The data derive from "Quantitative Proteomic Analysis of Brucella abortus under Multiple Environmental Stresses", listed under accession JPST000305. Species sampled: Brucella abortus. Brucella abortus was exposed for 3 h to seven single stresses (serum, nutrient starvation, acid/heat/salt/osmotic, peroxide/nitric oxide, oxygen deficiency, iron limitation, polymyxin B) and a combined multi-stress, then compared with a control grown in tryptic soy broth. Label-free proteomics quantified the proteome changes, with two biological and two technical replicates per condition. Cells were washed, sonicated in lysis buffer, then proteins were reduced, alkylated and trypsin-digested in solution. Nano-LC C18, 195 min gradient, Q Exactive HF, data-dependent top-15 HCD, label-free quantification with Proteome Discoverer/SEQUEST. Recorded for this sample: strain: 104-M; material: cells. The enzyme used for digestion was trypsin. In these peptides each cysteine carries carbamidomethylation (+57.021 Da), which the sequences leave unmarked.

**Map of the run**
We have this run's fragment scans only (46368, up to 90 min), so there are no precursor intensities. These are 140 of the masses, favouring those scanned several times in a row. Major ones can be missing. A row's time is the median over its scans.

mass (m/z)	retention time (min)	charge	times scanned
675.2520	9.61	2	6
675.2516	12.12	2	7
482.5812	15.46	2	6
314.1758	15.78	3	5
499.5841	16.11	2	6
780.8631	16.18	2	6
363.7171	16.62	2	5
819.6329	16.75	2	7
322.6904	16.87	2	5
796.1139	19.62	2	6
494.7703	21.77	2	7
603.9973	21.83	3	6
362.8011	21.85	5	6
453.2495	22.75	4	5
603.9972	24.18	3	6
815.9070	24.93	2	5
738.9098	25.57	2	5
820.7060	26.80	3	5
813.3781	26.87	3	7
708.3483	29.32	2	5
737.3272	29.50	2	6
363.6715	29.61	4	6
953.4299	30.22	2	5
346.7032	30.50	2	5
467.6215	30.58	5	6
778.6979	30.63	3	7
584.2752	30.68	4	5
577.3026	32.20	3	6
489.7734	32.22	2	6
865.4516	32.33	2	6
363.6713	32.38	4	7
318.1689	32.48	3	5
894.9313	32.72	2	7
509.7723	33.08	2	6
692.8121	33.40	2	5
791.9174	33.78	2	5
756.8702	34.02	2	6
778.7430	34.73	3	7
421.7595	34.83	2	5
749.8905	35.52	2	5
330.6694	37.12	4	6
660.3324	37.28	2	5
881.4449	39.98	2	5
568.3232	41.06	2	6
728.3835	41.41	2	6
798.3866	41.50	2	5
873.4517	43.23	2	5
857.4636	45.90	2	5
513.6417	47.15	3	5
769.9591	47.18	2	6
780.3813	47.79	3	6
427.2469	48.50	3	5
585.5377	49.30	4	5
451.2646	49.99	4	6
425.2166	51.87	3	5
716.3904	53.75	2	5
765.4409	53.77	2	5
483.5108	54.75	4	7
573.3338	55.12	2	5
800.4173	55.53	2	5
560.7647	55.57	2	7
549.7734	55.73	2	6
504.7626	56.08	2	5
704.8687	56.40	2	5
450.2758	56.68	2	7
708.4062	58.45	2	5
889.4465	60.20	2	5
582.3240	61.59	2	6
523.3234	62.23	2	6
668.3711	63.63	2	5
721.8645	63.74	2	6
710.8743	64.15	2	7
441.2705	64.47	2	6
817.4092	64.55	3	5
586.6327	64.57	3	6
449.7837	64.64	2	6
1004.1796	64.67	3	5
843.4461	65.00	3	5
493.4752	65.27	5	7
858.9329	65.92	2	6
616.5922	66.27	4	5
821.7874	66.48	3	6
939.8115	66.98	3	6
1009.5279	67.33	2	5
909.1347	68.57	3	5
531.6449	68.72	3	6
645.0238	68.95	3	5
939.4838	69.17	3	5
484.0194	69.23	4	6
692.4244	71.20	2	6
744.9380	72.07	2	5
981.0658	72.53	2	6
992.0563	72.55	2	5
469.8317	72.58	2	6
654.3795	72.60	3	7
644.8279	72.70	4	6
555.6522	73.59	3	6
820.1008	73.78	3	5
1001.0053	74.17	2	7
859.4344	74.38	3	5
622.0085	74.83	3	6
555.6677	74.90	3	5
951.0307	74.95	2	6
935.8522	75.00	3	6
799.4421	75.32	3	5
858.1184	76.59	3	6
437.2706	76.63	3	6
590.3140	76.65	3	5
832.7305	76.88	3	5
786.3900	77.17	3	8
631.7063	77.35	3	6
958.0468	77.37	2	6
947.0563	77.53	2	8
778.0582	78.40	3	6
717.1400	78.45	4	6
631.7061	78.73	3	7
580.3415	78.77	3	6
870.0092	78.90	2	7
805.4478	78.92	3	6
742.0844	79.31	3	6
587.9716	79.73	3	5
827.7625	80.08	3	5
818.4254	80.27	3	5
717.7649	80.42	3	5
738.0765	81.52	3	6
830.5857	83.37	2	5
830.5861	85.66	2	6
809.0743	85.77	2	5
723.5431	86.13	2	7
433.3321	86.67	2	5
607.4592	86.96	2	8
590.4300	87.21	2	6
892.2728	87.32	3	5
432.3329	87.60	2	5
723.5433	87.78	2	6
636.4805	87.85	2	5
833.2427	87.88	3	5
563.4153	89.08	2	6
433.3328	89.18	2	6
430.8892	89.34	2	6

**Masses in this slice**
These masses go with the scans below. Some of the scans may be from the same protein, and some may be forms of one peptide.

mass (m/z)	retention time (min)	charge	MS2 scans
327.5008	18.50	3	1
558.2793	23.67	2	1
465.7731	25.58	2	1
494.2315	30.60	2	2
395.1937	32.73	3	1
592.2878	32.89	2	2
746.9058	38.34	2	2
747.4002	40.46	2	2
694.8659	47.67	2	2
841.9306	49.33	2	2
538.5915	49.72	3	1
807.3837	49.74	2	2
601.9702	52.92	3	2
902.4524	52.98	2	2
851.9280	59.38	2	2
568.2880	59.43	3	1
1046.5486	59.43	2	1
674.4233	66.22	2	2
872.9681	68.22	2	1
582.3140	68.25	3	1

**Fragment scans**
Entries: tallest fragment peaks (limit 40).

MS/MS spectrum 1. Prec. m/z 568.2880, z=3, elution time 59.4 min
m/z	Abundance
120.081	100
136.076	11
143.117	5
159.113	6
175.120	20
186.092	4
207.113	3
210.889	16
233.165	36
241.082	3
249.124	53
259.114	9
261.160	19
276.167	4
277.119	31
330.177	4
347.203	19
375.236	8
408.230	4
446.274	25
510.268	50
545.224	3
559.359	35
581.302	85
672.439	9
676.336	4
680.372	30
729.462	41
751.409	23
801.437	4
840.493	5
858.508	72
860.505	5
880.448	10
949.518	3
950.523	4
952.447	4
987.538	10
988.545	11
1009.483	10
Ions assigned: y1 +R at 175.120, y2 +T at 276.167, y3 +A at 347.203, y4 +Y at 510.268, y5 +A at 581.302, y6 +V at 680.372, y7 +A at 751.409, y8 +E at 880.448, y9 +E at 1009.483, b2 +LF at 261.160, b3 +F at 408.230, b8 at 952.447, y3-NH3 at 330.177, b6-H2O at 676.336, a2 at 233.165, imm(F) at 120.081, imm(Y) at 136.076
First choice: LFFASQEEAVAYATR (firm, 99%)
From: Oxidoreductase, hypothetical (BruAb1_0738, Q57E22)
Probably mixed in: FEEGLLASLR/2 at m/z 567.81, with b2 at 277.119, y3 at 375.236, y4 at 446.274, y5 at 559.359, y6 at 672.439, y7 at 729.462, y8 at 858.508

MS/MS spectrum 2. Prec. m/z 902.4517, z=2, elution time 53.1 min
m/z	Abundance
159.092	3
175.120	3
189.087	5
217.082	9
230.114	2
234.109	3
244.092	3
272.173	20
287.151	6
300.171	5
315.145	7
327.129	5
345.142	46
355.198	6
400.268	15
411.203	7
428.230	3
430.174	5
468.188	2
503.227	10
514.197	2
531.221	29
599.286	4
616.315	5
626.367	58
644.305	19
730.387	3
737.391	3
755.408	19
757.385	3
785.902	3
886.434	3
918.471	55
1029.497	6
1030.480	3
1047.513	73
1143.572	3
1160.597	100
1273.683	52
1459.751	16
Ions assigned: y1 +R at 175.120, y2 +P at 272.173, y3 +K at 400.268, y5 +PE at 626.367, y6 +E at 755.408, y7 +Y at 918.471, y8 +E at 1047.513, y9 +L at 1160.597, y10 +L at 1273.683, y11 +W at 1459.751, y11 2+ at 730.387, b2 +TD at 217.082, b3 +Q at 345.142, b4 +W at 531.221, b5 +L at 644.305, b6 +L at 757.385, b7 +E at 886.434, y6-H2O at 737.391, y8-H2O at 1029.497, y8-NH3 at 1030.480, y9-NH3 at 1143.572, y12-NH3 2+ at 785.902, b3-H2O at 327.129, b4-NH3 at 514.197, a2 at 189.087, a4 at 503.227, a5 at 616.315, internal-DQ at 244.092, internal-QW-CO at 287.151, internal-WL at 300.171, internal-QW at 315.145, internal-PEK at 355.198, internal-QWL at 428.230, internal-DQW at 430.174, imm(W) at 159.092
First choice: TDQWLLEYEPEKPR (firm, 99%)
From: Oxidoreductase, hypothetical (BruAb1_0738, Q57E22)

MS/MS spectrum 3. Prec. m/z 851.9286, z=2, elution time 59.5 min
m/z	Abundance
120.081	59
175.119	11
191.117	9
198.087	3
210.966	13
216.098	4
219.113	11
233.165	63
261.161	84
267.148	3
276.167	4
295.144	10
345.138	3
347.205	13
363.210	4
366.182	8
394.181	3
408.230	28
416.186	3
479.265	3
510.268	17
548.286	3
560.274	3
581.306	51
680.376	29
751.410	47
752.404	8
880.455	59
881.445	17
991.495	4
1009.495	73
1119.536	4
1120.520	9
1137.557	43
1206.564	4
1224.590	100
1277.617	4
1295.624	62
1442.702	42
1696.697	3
Same neutral mass as scan 1, in a different charge state and at about the same time. Recurring here: that scan's y2, y3, y4, y5, y6, y7, y8 and y9.
Ions assigned: y1 +R at 175.119, y2 +T at 276.167, y3 +A at 347.205, y4 +Y at 510.268, y5 +A at 581.306, y6 +V at 680.376, y7 +A at 751.410, y8 +E at 880.455, y9 +E at 1009.495, y10 +Q at 1137.557, y11 +S at 1224.590, y12 +A at 1295.624, y13 +F at 1442.702, b2 +LF at 261.161, b3 +F at 408.230, b4 +A at 479.265, y9-H2O at 991.495, y10-H2O at 1119.536, y10-NH3 at 1120.520, y10-H2O 2+ at 560.274, y12-H2O at 1277.617, b5-H2O at 548.286, a2 at 233.165, internal-FA-CO at 191.117, internal-SQ-H2O at 198.087, internal-SQ at 216.098, internal-FA at 219.113, internal-FF-CO at 267.148, internal-FF at 295.144, internal-FFA at 366.182, imm(F) at 120.081
First choice: LFFASQEEAVAYATR (firm, 99%)
From: Oxidoreductase, hypothetical (BruAb1_0738, Q57E22)

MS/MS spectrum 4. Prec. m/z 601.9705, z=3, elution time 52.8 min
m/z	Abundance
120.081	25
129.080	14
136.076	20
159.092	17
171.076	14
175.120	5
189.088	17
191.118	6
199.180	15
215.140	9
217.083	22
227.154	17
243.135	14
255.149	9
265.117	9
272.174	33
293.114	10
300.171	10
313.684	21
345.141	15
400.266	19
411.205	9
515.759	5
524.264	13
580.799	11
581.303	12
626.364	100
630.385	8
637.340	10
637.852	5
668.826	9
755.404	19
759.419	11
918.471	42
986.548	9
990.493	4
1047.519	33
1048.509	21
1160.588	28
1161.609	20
Same neutral mass as scan 2, in a different charge state and at about the same time. Shared peaks include scan 2's y1, y2, y3, y5, y6, y7, y8 and y9.
Ions assigned: y1 +R at 175.120, y2 +P at 272.174, y3 +K at 400.266, y5 +PE at 626.364, y5 2+ at 313.684, y6 +E at 755.404, y7 +Y at 918.471, y8 +E at 1047.519, y8 2+ at 524.264, y9 +L at 1160.588, y9 2+ at 580.799, y10 2+ +L at 637.340, b2 +TD at 217.083, b3 +Q at 345.141, y2-NH3 at 255.149, a2 at 189.088, internal-LE-CO at 215.140, internal-LE at 243.135, internal-EY-CO at 265.117, internal-EY at 293.114, internal-WL at 300.171, imm(Y) at 136.076, imm(W) at 159.092, y9 2+ 13C at 581.303
First choice: TDQWLLEYEPEKPR (firm, 99%)
From: Oxidoreductase, hypothetical (BruAb1_0738, Q57E22)

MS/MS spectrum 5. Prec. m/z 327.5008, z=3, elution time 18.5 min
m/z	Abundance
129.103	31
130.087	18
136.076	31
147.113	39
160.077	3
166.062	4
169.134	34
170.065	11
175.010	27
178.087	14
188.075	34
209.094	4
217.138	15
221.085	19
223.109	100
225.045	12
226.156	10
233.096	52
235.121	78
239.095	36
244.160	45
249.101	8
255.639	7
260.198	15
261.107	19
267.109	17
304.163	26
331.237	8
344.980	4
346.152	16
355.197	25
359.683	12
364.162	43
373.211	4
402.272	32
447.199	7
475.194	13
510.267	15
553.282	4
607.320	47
Ions assigned: y1 +K at 147.113, y3 +EP at 373.211, y4 +H at 510.267, y4 2+ at 255.639, y5 +P at 607.320, y5 2+ at 304.163, y1-H2O at 129.103, y1-NH3 at 130.087, y2-H2O at 226.156, y3-H2O at 355.197, y6-H2O 2+ at 359.683, a2 at 217.138, internal-EPH-H2O at 346.152, internal-EPH at 364.162
First choice: LMEPHEPK (good, 90%)
From: Oxidoreductase, hypothetical (BruAb1_0738, Q57E22)

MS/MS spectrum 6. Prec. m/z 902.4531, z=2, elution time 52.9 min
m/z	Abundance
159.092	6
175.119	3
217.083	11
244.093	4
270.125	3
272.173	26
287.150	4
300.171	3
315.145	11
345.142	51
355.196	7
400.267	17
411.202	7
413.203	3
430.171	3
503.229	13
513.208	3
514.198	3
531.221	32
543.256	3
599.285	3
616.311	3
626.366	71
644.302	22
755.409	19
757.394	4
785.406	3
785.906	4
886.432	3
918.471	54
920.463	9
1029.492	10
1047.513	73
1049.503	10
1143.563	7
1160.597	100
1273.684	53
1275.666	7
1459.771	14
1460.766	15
Same neutral mass as scan 4, in a different charge state and at about the same time. Recurring here: scan 4's y1, y2, y3, y5, y6, y7, y8 and y9.
Ions assigned: y1 +R at 175.119, y2 +P at 272.173, y3 +K at 400.267, y5 +PE at 626.366, y6 +E at 755.409, y7 +Y at 918.471, y8 +E at 1047.513, y9 +L at 1160.597, y10 +L at 1273.684, y11 +W at 1459.771, b2 +TD at 217.083, b3 +Q at 345.142, b4 +W at 531.221, b5 +L at 644.302, b6 +L at 757.394, b7 +E at 886.432, b8 +Y at 1049.503, y8-H2O at 1029.492, y9-NH3 at 1143.563, y12-H2O 2+ at 785.406, y12-NH3 2+ at 785.906, b4-H2O at 513.208, b4-NH3 at 514.198, a4 at 503.229, a5 at 616.311, internal-DQ at 244.093, internal-QW-CO at 287.150, internal-WL at 300.171, internal-QW at 315.145, internal-PEK at 355.196, internal-DQW at 430.171, internal-DQWL at 543.256, imm(W) at 159.092, y11 13C at 1460.766
First choice: TDQWLLEYEPEKPR (firm, 99%)
From: Oxidoreductase, hypothetical (BruAb1_0738, Q57E22)

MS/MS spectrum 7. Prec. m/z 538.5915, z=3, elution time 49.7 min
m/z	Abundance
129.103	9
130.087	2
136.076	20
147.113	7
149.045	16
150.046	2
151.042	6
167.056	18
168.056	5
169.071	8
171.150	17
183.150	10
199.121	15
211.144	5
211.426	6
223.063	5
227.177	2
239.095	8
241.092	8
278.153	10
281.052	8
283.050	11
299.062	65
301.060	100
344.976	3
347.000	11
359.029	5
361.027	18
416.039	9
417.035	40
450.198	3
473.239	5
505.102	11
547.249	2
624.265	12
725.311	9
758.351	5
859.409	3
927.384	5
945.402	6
Ions assigned: y1 +K at 147.113, y2 +M at 278.153, y4 +GD at 450.198, y6 +SS at 624.265, y7 +T at 725.311, y9 +GY at 945.402, y1-H2O at 129.103, y1-NH3 at 130.087, y9-H2O at 927.384, a2 at 171.150, imm(Y) at 136.076
First choice: VVEPLMGYTSSGDMK (good, 90%)
From: Oxidoreductase, hypothetical (BruAb1_0738, Q57E22)

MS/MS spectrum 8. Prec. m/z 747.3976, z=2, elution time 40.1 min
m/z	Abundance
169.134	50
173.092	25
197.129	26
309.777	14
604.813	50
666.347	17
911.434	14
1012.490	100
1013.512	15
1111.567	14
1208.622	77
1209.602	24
Ions assigned: y6 at 666.347, y10 at 1012.490, y11 +V at 1111.567, y12 +P at 1208.622, y12 2+ at 604.813, b2 +TA at 173.092, internal-PV-CO at 169.134, internal-PV at 197.129
First choice: TAIPVTGTSN[Deamidated]AAYVK (fair, 80%)
From: Lipoprotein, hypothetical (BruAb1_1027, Q57DA7), if the peptide is right

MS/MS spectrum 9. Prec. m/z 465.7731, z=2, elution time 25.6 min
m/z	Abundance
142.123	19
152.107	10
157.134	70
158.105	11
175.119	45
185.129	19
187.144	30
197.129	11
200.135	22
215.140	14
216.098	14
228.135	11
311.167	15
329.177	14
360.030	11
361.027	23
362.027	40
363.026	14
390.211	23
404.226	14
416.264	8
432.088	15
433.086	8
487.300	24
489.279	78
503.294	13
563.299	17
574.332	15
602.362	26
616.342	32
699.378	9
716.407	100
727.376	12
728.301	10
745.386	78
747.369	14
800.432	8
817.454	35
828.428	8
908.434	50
Ions assigned: y1 +R at 175.119, y3 +QS at 390.211, y4 +V at 489.279, y5 +I at 602.362, y6 +N at 716.407, y7 +T at 817.454, b2 +LT at 215.140, y6-NH3 at 699.378, y7-NH3 at 800.432, b2-H2O at 197.129, a2 at 187.144, internal-TN at 216.098, internal-NI at 228.135
First choice: LTNIVQSR (firm, 99%)
From: Lipoprotein, hypothetical (BruAb1_1027, Q57DA7)

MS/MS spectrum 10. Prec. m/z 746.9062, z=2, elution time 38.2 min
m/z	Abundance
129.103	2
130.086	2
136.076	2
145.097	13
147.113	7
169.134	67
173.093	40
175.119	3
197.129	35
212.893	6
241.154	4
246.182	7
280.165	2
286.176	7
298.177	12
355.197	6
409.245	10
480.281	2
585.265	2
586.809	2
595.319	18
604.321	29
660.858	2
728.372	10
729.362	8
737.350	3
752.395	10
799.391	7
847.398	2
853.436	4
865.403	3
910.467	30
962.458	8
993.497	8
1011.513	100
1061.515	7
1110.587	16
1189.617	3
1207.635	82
Ions assigned: y1 +K at 147.113, y2 +V at 246.182, y3 +Y at 409.245, y4 +A at 480.281, y7 +SNA at 752.395, y8 +T at 853.436, y9 +G at 910.467, y10 +T at 1011.513, y11 +V at 1110.587, y12 +P at 1207.635, y12 2+ at 604.321, y13 2+ +I at 660.858, b2 +TA at 173.093, b3 +I at 286.176, y1-H2O at 129.103, y1-NH3 at 130.086, y10-H2O at 993.497, y12-H2O at 1189.617, y12-H2O 2+ at 595.319, a2 at 145.097, internal-PV-CO at 169.134, internal-PV at 197.129, internal-PVT-H2O at 280.165, internal-PVT at 298.177, internal-PVTG at 355.197, imm(Y) at 136.076
First choice: TAIPVTGTSNAAYVK (firm, 99%)
From: Lipoprotein, hypothetical (BruAb1_1027, Q57DA7)

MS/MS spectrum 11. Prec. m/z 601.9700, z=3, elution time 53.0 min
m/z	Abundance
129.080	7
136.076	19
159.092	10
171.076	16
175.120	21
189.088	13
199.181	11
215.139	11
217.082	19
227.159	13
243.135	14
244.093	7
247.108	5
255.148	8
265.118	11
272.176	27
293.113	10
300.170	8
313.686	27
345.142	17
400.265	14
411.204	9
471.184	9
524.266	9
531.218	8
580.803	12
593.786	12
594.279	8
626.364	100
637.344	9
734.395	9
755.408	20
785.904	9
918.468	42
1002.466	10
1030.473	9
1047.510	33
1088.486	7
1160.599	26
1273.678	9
Same neutral mass as scan 2, at another charge and at about the same time. The peaks in common include that scan's y2, y3, y5, y6, y7, y8, y9 and y10.
Ions assigned: y1 +R at 175.120, y2 +P at 272.176, y3 +K at 400.265, y5 +PE at 626.364, y5 2+ at 313.686, y6 +E at 755.408, y7 +Y at 918.468, y8 +E at 1047.510, y8 2+ at 524.266, y9 +L at 1160.599, y9 2+ at 580.803, y10 +L at 1273.678, y10 2+ at 637.344, b2 +TD at 217.082, b3 +Q at 345.142, b4 +W at 531.218, y2-NH3 at 255.148, y8-NH3 at 1030.473, y12-NH3 2+ at 785.904, a2 at 189.088, internal-LE-CO at 215.139, internal-LE at 243.135, internal-DQ at 244.093, internal-EY-CO at 265.118, internal-EY at 293.113, internal-WL at 300.170, imm(Y) at 136.076, imm(W) at 159.092
First choice: TDQWLLEYEPEKPR (firm, 99%)
From: Oxidoreductase, hypothetical (BruAb1_0738, Q57E22)

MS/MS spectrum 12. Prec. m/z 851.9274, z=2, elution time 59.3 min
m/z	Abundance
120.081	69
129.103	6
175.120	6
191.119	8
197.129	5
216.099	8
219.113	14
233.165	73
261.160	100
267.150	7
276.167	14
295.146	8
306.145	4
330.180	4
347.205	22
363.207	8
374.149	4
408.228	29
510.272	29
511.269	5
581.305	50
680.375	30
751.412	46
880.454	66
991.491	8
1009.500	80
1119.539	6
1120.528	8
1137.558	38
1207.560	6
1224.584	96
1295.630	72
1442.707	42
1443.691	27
The same neutral mass as scan 1, in a different charge state and at about the same time. Shared peaks include scan 1's y2, y3, y4, y5, y6, y7, y8 and y9.
Ions assigned: y1 +R at 175.120, y2 +T at 276.167, y3 +A at 347.205, y4 +Y at 510.272, y5 +A at 581.305, y6 +V at 680.375, y7 +A at 751.412, y8 +E at 880.454, y9 +E at 1009.500, y10 +Q at 1137.558, y11 +S at 1224.584, y12 +A at 1295.630, y13 +F at 1442.707, b2 +LF at 261.160, b3 +F at 408.228, y3-NH3 at 330.180, y9-H2O at 991.491, y10-H2O at 1119.539, y10-NH3 at 1120.528, y11-NH3 at 1207.560, a2 at 233.165, internal-FA-CO at 191.119, internal-SQ at 216.099, internal-FA at 219.113, internal-FF-CO at 267.150, internal-FF at 295.146, internal-FAS at 306.145, imm(F) at 120.081
First choice: LFFASQEEAVAYATR (firm, 99%)
From: Oxidoreductase, hypothetical (BruAb1_0738, Q57E22)

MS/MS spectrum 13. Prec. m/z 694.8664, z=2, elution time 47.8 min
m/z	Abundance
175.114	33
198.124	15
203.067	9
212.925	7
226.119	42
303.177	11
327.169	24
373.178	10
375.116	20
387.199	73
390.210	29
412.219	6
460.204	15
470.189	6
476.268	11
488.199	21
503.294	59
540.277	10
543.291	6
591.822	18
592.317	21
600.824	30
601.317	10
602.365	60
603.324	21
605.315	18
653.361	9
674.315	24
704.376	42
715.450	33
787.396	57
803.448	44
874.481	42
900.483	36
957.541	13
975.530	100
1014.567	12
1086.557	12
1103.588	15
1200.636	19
Ions assigned: y4 at 476.268, y6 +VE at 704.376, y7 +V at 803.448, y8 +A at 874.481, y9 +T at 975.530, y10 +Q at 1103.588, y11 +P at 1200.636, y11 2+ at 600.824, y10-NH3 at 1086.557, y10-H2O 2+ at 543.291, y11-H2O 2+ at 591.822, internal-PQT at 327.169
First choice: TSPQTAVVEMAVR (firm, 99%)
From: Lipoprotein, hypothetical (BruAb1_1027, Q57DA7)

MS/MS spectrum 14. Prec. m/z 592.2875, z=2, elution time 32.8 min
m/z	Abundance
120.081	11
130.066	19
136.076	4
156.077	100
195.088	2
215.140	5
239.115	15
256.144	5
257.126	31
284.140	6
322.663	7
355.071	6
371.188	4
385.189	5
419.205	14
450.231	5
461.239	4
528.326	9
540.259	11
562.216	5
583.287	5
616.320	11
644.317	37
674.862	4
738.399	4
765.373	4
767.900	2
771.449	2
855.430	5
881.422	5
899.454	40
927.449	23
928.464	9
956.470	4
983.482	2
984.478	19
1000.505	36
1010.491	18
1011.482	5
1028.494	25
Ions assigned: y1 +H at 156.077, y2 +T at 257.126, y4 +PW at 540.259, y6 +PQ at 765.373, y7 2+ +R at 461.239, b3 +FDR at 419.205, b5 +PQ at 644.317, b5 2+ at 322.663, b6 2+ +P at 371.188, b7 +W at 927.449, b8 +T at 1028.494, y2-H2O at 239.115, b8-H2O at 1010.491, b8-NH3 at 1011.482, a5 at 616.320, a7 at 899.454, a8 at 1000.505, precursor-H2O 2+ at 583.287, internal-PW-CO at 256.144, internal-PW at 284.140, internal-PWT at 385.189, imm(F) at 120.081
First choice: FDRPQPWTH (firm, 99%)
From: Oxidoreductase, hypothetical (BruAb1_0738, Q57E22)

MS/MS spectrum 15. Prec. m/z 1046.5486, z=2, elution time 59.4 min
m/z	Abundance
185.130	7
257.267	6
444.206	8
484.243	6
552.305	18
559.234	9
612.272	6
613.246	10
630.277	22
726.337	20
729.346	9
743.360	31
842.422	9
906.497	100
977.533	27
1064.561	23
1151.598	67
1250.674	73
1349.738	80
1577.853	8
Ions assigned: y4 at 552.305, y8 at 906.497, y9 +A at 977.533, y10 +S at 1064.561, y11 +S at 1151.598, y12 +V at 1250.674, y13 +V at 1349.738, b2 +AL at 185.130, b6 at 630.277, b7 +I at 743.360, b8 +V at 842.422, b6-NH3 at 613.246, b7-NH3 at 726.337, internal-PGSIE at 484.243
First choice: ALDSENIVVSSAPGSIEYLK (good, 90%)
From: Lipoprotein, hypothetical (BruAb1_1027, Q57DA7)

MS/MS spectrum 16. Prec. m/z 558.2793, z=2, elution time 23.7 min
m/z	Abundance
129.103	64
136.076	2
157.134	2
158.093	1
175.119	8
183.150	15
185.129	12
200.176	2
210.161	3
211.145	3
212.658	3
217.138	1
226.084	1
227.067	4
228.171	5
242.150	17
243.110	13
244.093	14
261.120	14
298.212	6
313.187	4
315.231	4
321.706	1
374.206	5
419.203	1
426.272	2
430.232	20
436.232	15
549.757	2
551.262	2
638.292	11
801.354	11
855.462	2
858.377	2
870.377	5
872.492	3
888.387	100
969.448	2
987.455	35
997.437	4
Ions assigned: y1 +R at 175.119, y3 +NF at 436.232, y4 +D at 551.262, y5 +S at 638.292, y6 +Y at 801.354, y7 +S at 888.387, y8 +V at 987.455, b2 +KV at 228.171, y1-NH3 at 158.093, y3-NH3 at 419.203, y7-H2O at 870.377, y8-H2O at 969.448, b2-H2O at 210.161, b2-NH3 at 211.145, a2 at 200.176, imm(Y) at 136.076
First choice: KVSYSDNFR (firm, 99%)
From: Oxidoreductase, hypothetical (BruAb1_0738, Q57E22)

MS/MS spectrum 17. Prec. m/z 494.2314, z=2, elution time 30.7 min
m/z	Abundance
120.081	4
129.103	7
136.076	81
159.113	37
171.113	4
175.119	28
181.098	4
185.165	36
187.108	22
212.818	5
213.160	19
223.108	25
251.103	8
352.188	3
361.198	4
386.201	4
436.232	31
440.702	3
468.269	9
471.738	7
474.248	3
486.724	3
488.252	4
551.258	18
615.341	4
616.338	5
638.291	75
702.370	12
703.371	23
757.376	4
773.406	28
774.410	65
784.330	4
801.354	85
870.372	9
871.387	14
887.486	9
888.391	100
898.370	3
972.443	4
Compared with scan 16, the neutral mass is about 128.10 Da lighter. Recurring here: scan 16's y1, y3, y4, y5, y6 and y7.
Ions assigned: y1 +R at 175.119, y3 +NF at 436.232, y4 +D at 551.258, y5 +S at 638.291, y6 +Y at 801.354, y7 +S at 888.391, b2 +VS at 187.108, y6-NH3 at 784.330, y7-H2O at 870.372, a2 at 159.113, internal-SY-CO at 223.108, internal-SY at 251.103, imm(F) at 120.081, imm(Y) at 136.076
First choice: VSYSDNFR (firm, 99%)
From: Oxidoreductase, hypothetical (BruAb1_0738, Q57E22)
Probably mixed in: VLASFGHVR/2 at m/z 493.28, with b2 at 213.160, y4 at 468.269, y5 at 615.341, y6 at 702.370, y7 at 773.406

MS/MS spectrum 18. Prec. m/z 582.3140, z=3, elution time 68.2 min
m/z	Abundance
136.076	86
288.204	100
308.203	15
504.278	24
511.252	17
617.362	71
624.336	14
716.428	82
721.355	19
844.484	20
Ions assigned: y2 +LR at 288.204, y4 +TD at 504.278, y5 +L at 617.362, y6 +V at 716.428, y7 +Q at 844.484, b6 at 511.252, b7 +I at 624.336, b8-NH3 at 721.355, imm(Y) at 136.076
First choice: PGDGLAINYQVLTDLR (good, 90%)
From: Lipoprotein, hypothetical (BruAb1_1027, Q57DA7)

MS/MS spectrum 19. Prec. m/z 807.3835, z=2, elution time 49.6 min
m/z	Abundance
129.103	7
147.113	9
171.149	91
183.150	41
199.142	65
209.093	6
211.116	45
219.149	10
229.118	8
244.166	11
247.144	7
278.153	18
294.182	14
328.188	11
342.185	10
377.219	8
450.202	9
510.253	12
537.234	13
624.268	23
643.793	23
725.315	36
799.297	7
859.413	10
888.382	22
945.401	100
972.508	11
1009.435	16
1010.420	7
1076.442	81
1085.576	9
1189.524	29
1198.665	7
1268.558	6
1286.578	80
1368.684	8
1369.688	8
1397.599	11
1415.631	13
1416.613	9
The same neutral mass as scan 7, at another charge and at about the same time. Shared peaks include that scan's y1, y2, y4, y6, y7 and y9.
Ions assigned: y1 +K at 147.113, y2 +M at 278.153, y4 +GD at 450.202, y5 +S at 537.234, y6 +S at 624.268, y7 +T at 725.315, y8 +Y at 888.382, y9 +G at 945.401, y10 +M at 1076.442, y11 +L at 1189.524, y12 +P at 1286.578, y12 2+ at 643.793, y13 +E at 1415.631, b2 +VV at 199.142, b3 +E at 328.188, y1-H2O at 129.103, y12-H2O at 1268.558, y13-H2O at 1397.599, a2 at 171.149, internal-VE at 229.118, internal-PLM at 342.185
First choice: VVEPLMGYTSSGDMK (firm, 99%)
From: Oxidoreductase, hypothetical (BruAb1_0738, Q57E22)

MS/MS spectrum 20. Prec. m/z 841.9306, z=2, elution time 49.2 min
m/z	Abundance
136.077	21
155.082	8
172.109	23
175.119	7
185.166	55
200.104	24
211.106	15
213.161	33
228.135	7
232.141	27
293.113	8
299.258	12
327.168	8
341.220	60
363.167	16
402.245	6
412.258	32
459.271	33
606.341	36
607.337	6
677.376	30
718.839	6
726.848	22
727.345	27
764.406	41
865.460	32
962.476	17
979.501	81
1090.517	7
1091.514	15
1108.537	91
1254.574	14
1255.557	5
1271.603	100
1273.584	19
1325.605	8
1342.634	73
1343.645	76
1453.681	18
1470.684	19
Ions assigned: y1 +R at 175.119, y2 +G at 232.141, y4 +GI at 402.245, y5 +G at 459.271, y6 +F at 606.341, y7 +A at 677.376, y8 +S at 764.406, y9 +T at 865.460, y10 +N at 979.501, y11 +E at 1108.537, y12 +Y at 1271.603, y13 +A at 1342.634, y14 +Q at 1470.684, b2 +LV at 213.161, b3 +Q at 341.220, b4 +A at 412.258, y10-NH3 at 962.476, y11-H2O at 1090.517, y11-NH3 at 1091.514, y12-NH3 at 1254.574, y13-NH3 at 1325.605, y14-NH3 at 1453.681, y14-H2O 2+ at 726.848, y14-NH3 2+ at 727.345, a2 at 185.166, internal-QA-CO at 172.109, internal-QA at 200.104, internal-VQ at 228.135, internal-YE at 293.113, internal-QAY at 363.167, imm(Y) at 136.077, y13 13C at 1343.645
First choice: LVQAYENTSAFGGIGR (firm, 99%)
From: Lipoprotein, hypothetical (BruAb1_1027, Q57DA7)

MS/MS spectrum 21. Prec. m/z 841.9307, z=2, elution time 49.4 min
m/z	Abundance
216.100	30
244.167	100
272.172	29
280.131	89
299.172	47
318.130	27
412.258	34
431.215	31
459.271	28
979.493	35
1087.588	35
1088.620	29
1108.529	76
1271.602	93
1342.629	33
The same precursor as scan 20 and at about the same time. The peaks in common include scan 20's b4, y5, y10, y11, y12 and y13.
Ions assigned: y5 at 459.271, y10 at 979.493, y11 +E at 1108.529, y12 +Y at 1271.602, y13 +A at 1342.629, b4 at 412.258, internal-NT at 216.100, internal-VQA at 299.172
First choice: LVQAYENTSAFGGIGR (good, 90%)
From: Lipoprotein, hypothetical (BruAb1_1027, Q57DA7)

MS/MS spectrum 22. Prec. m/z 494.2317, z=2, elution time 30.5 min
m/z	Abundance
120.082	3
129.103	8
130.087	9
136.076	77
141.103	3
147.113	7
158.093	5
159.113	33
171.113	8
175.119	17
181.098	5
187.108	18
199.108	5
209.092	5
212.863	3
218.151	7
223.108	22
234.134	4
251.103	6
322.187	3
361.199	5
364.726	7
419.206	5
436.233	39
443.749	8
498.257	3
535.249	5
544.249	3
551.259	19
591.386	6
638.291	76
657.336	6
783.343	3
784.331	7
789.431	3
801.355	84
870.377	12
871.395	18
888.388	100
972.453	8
Same precursor as scan 17 and at about the same time. The peaks in common include scan 17's b2, y1, y3, y4, y5, y6 and y7.
Ions assigned: y1 +R at 175.119, y2 +F at 322.187, y3 +N at 436.233, y4 +D at 551.259, y5 +S at 638.291, y6 +Y at 801.355, y7 +S at 888.388, b2 +VS at 187.108, y1-NH3 at 158.093, y3-NH3 at 419.206, y6-H2O at 783.343, y6-NH3 at 784.331, y7-H2O at 870.377, a2 at 159.113, internal-SY-CO at 223.108, internal-SY at 251.103, imm(F) at 120.082, imm(Y) at 136.076
First choice: VSYSDNFR (firm, 99%)
From: Oxidoreductase, hypothetical (BruAb1_0738, Q57E22)

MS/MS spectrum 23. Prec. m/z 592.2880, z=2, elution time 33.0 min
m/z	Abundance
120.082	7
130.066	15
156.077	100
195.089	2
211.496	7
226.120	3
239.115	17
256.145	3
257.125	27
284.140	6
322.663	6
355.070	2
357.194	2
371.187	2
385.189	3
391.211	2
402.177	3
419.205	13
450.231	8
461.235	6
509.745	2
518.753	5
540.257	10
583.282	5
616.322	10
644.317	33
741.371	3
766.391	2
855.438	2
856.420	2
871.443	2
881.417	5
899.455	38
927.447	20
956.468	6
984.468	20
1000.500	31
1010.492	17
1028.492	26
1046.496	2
Same precursor as scan 14 and at about the same time. Recurring here: scan 14's b5 2+, b6 2+, b7, b8, y1, y2, y4 and y7 2+.
Ions assigned: y1 +H at 156.077, y2 +T at 257.125, y4 +PW at 540.257, y7 2+ +RPQ at 461.235, y8 2+ +D at 518.753, b3 +FDR at 419.205, b5 +PQ at 644.317, b5 2+ at 322.663, b6 +P at 741.371, b6 2+ at 371.187, b7 +W at 927.447, b8 +T at 1028.492, y2-H2O at 239.115, y8-H2O 2+ at 509.745, b3-NH3 at 402.177, b8-H2O at 1010.492, a3 at 391.211, a5 at 616.322, a7 at 899.455, a8 at 1000.500, precursor-H2O 2+ at 583.282, internal-PQ at 226.120, internal-PW-CO at 256.145, internal-PW at 284.140, internal-PWT at 385.189, imm(F) at 120.082
First choice: FDRPQPWTH (firm, 99%)
From: Oxidoreductase, hypothetical (BruAb1_0738, Q57E22)

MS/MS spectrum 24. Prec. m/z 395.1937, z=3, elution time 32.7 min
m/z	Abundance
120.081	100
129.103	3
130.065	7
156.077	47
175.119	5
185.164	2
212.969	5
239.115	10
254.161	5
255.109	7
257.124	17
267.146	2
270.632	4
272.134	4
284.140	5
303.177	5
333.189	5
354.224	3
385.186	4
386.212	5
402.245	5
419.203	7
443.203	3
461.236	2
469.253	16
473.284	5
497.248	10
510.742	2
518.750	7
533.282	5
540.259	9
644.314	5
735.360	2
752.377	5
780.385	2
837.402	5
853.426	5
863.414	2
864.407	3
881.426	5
The same neutral mass as scan 14, in a different charge state and at about the same time. Shared peaks include scan 14's b3, b5, y1, y2, y4 and y7 2+.
Ions assigned: y1 +H at 156.077, y2 +T at 257.124, y3 +W at 443.203, y4 +P at 540.259, y4 2+ at 270.632, y7 2+ +RPQ at 461.236, y8 2+ +D at 518.750, b3 +FDR at 419.203, b5 +PQ at 644.314, y2-H2O at 239.115, internal-RP at 254.161, internal-DR at 272.134, internal-PW at 284.140, internal-PWT at 385.186, internal-DRPQ at 497.248, imm(F) at 120.081
First choice: FDRPQPWTH (firm, 99%)
From: Oxidoreductase, hypothetical (BruAb1_0738, Q57E22)

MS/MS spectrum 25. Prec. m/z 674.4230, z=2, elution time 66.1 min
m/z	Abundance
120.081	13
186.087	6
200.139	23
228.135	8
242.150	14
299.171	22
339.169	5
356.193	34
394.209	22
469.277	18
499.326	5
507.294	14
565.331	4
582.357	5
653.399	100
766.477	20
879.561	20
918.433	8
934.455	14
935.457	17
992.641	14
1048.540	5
Ions assigned: y5 at 499.326, y7 +PG at 653.399, y8 +I at 766.477, y9 +L at 879.561, y10 +L at 992.641, b2 +NL at 228.135, b3 +Q at 356.193, b4 +L at 469.277, b5 +L at 582.357, b3-NH3 at 339.169, b5-NH3 at 565.331, a2 at 200.139, internal-LQ at 242.150, internal-PGPAA at 394.209, internal-PGPAAL at 507.294
First choice: NLQLLIPGPAALK (firm, 99%)
From: Lipoprotein, hypothetical (BruAb1_1027, Q57DA7)

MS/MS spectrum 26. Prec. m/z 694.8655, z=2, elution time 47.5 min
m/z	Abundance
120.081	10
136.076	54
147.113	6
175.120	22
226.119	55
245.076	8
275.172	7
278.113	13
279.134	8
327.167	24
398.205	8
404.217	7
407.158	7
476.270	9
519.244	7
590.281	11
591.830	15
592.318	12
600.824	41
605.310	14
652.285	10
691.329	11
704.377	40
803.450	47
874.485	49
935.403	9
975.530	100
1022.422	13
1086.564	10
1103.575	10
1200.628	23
The same precursor as scan 13 and at about the same time. Recurring here: that scan's y4, y6, y7, y8, y9, y10, y11 and y11 2+.
Ions assigned: y1 +R at 175.120, y4 +MAV at 476.270, y5 +E at 605.310, y6 +V at 704.377, y7 +V at 803.450, y8 +A at 874.485, y9 +T at 975.530, y10 +Q at 1103.575, y11 +P at 1200.628, y11 2+ at 600.824, y10-NH3 at 1086.564, y11-H2O 2+ at 591.830, y11-NH3 2+ at 592.318, internal-PQ at 226.119, internal-PQT at 327.167, internal-PQTA at 398.205
First choice: TSPQTAVVEMAVR (firm, 99%)
From: Lipoprotein, hypothetical (BruAb1_1027, Q57DA7)

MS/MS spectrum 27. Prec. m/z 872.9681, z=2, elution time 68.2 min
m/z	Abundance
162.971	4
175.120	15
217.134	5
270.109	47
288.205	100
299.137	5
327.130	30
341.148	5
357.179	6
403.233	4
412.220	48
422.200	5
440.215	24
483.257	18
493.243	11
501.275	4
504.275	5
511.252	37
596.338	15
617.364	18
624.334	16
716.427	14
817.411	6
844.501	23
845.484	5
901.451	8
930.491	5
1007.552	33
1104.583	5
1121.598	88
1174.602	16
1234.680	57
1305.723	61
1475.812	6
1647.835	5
Same neutral mass as scan 18, at another charge and at about the same time. Shared peaks include scan 18's b6, b7, y2, y4, y5, y6 and y7.
Ions assigned: y1 +R at 175.120, y2 +L at 288.205, y3 +D at 403.233, y4 +T at 504.275, y5 +L at 617.364, y6 +V at 716.427, y7 +Q at 844.501, y8 +Y at 1007.552, y9 +N at 1121.598, y10 +I at 1234.680, y11 +A at 1305.723, y13 +GL at 1475.812, b3 +PGD at 270.109, b4 +G at 327.130, b5 +L at 440.215, b6 +A at 511.252, b7 +I at 624.334, b9 +NY at 901.451, y9-NH3 at 1104.583, b5-H2O at 422.200, b6-H2O at 493.243, a4 at 299.137, a5 at 412.220, a6 at 483.257, a7 at 596.338, internal-DGLA at 357.179
First choice: PGDGLAINYQVLTDLR (firm, 99%)
From: Lipoprotein, hypothetical (BruAb1_1027, Q57DA7)

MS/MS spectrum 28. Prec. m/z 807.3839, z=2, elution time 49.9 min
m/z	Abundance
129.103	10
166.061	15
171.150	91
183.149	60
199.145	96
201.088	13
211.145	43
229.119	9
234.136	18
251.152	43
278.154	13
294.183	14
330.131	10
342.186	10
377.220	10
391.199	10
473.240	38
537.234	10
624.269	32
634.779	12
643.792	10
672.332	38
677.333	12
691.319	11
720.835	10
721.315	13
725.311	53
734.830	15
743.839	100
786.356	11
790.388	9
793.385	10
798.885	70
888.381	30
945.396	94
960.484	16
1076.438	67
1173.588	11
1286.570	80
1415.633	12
The same neutral mass as scan 7, in a different charge state and at about the same time. Recurring here: scan 7's y2, y6, y7 and y9.
Ions assigned: y2 +MK at 278.154, y5 +SGD at 537.234, y6 +S at 624.269, y7 +T at 725.311, y8 +Y at 888.381, y9 +G at 945.396, y10 +M at 1076.438, y12 +PL at 1286.570, y12 2+ at 643.792, y13 +E at 1415.633, b2 +VV at 199.145, y1-H2O at 129.103, y12-H2O 2+ at 634.779, a2 at 171.150, internal-PL-CO at 183.149, internal-PL at 211.145, internal-VE at 229.119, internal-PLM at 342.186
First choice: VVEPLMGYTSSGDMK (firm, 99%)
From: Oxidoreductase, hypothetical (BruAb1_0738, Q57E22)

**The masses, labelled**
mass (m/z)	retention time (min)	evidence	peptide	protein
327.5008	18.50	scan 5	LMEPHEPK	Oxidoreductase, hypothetical (Q57E22)
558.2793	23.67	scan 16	KVSYSDNFR	Oxidoreductase, hypothetical (Q57E22)
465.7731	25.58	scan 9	LTNIVQSR	Lipoprotein, hypothetical (Q57DA7)
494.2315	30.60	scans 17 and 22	VSYSDNFR	Oxidoreductase, hypothetical (Q57E22)
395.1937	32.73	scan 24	FDRPQPWTH	Oxidoreductase, hypothetical (Q57E22)
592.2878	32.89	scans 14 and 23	FDRPQPWTH	Oxidoreductase, hypothetical (Q57E22)
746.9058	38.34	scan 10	TAIPVTGTSNAAYVK	Lipoprotein, hypothetical (Q57DA7)
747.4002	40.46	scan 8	TAIPVTGTSN[Deamidated]AAYVK (uncertain)	Lipoprotein, hypothetical (Q57DA7), if the peptide is right
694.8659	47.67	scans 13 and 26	TSPQTAVVEMAVR	Lipoprotein, hypothetical (Q57DA7)
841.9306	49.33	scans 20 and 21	LVQAYENTSAFGGIGR	Lipoprotein, hypothetical (Q57DA7)
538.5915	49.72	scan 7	VVEPLMGYTSSGDMK	Oxidoreductase, hypothetical (Q57E22)
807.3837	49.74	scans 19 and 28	VVEPLMGYTSSGDMK	Oxidoreductase, hypothetical (Q57E22)
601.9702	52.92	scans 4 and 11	TDQWLLEYEPEKPR	Oxidoreductase, hypothetical (Q57E22)
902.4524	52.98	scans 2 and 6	TDQWLLEYEPEKPR	Oxidoreductase, hypothetical (Q57E22)
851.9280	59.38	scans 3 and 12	LFFASQEEAVAYATR	Oxidoreductase, hypothetical (Q57E22)
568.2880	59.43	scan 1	LFFASQEEAVAYATR	Oxidoreductase, hypothetical (Q57E22)
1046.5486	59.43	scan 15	ALDSENIVVSSAPGSIEYLK	Lipoprotein, hypothetical (Q57DA7)
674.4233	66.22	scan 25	NLQLLIPGPAALK	Lipoprotein, hypothetical (Q57DA7)
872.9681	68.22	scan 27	PGDGLAINYQVLTDLR	Lipoprotein, hypothetical (Q57DA7)
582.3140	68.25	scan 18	PGDGLAINYQVLTDLR	Lipoprotein, hypothetical (Q57DA7)

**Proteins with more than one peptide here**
- Scans 1, 2, 3, 4, 5, 6, 7, 11, 12, 14, 16, 17, 19, 22, 23, 24 and 28: 7 peptides of Oxidoreductase, hypothetical (BruAb1_0738, Q57E22). These scans cover residues 20-48, 53-67, 74-81 and 84-101 of its 101 residues.
- Scans 9, 10, 13, 15, 18, 20, 21, 25, 26 and 27: 7 peptides of Lipoprotein, hypothetical (BruAb1_1027, Q57DA7). These scans cover residues 49-81, 89-128, 136-148 and 165-179 of its 200 residues. Scan 8 may belong here too.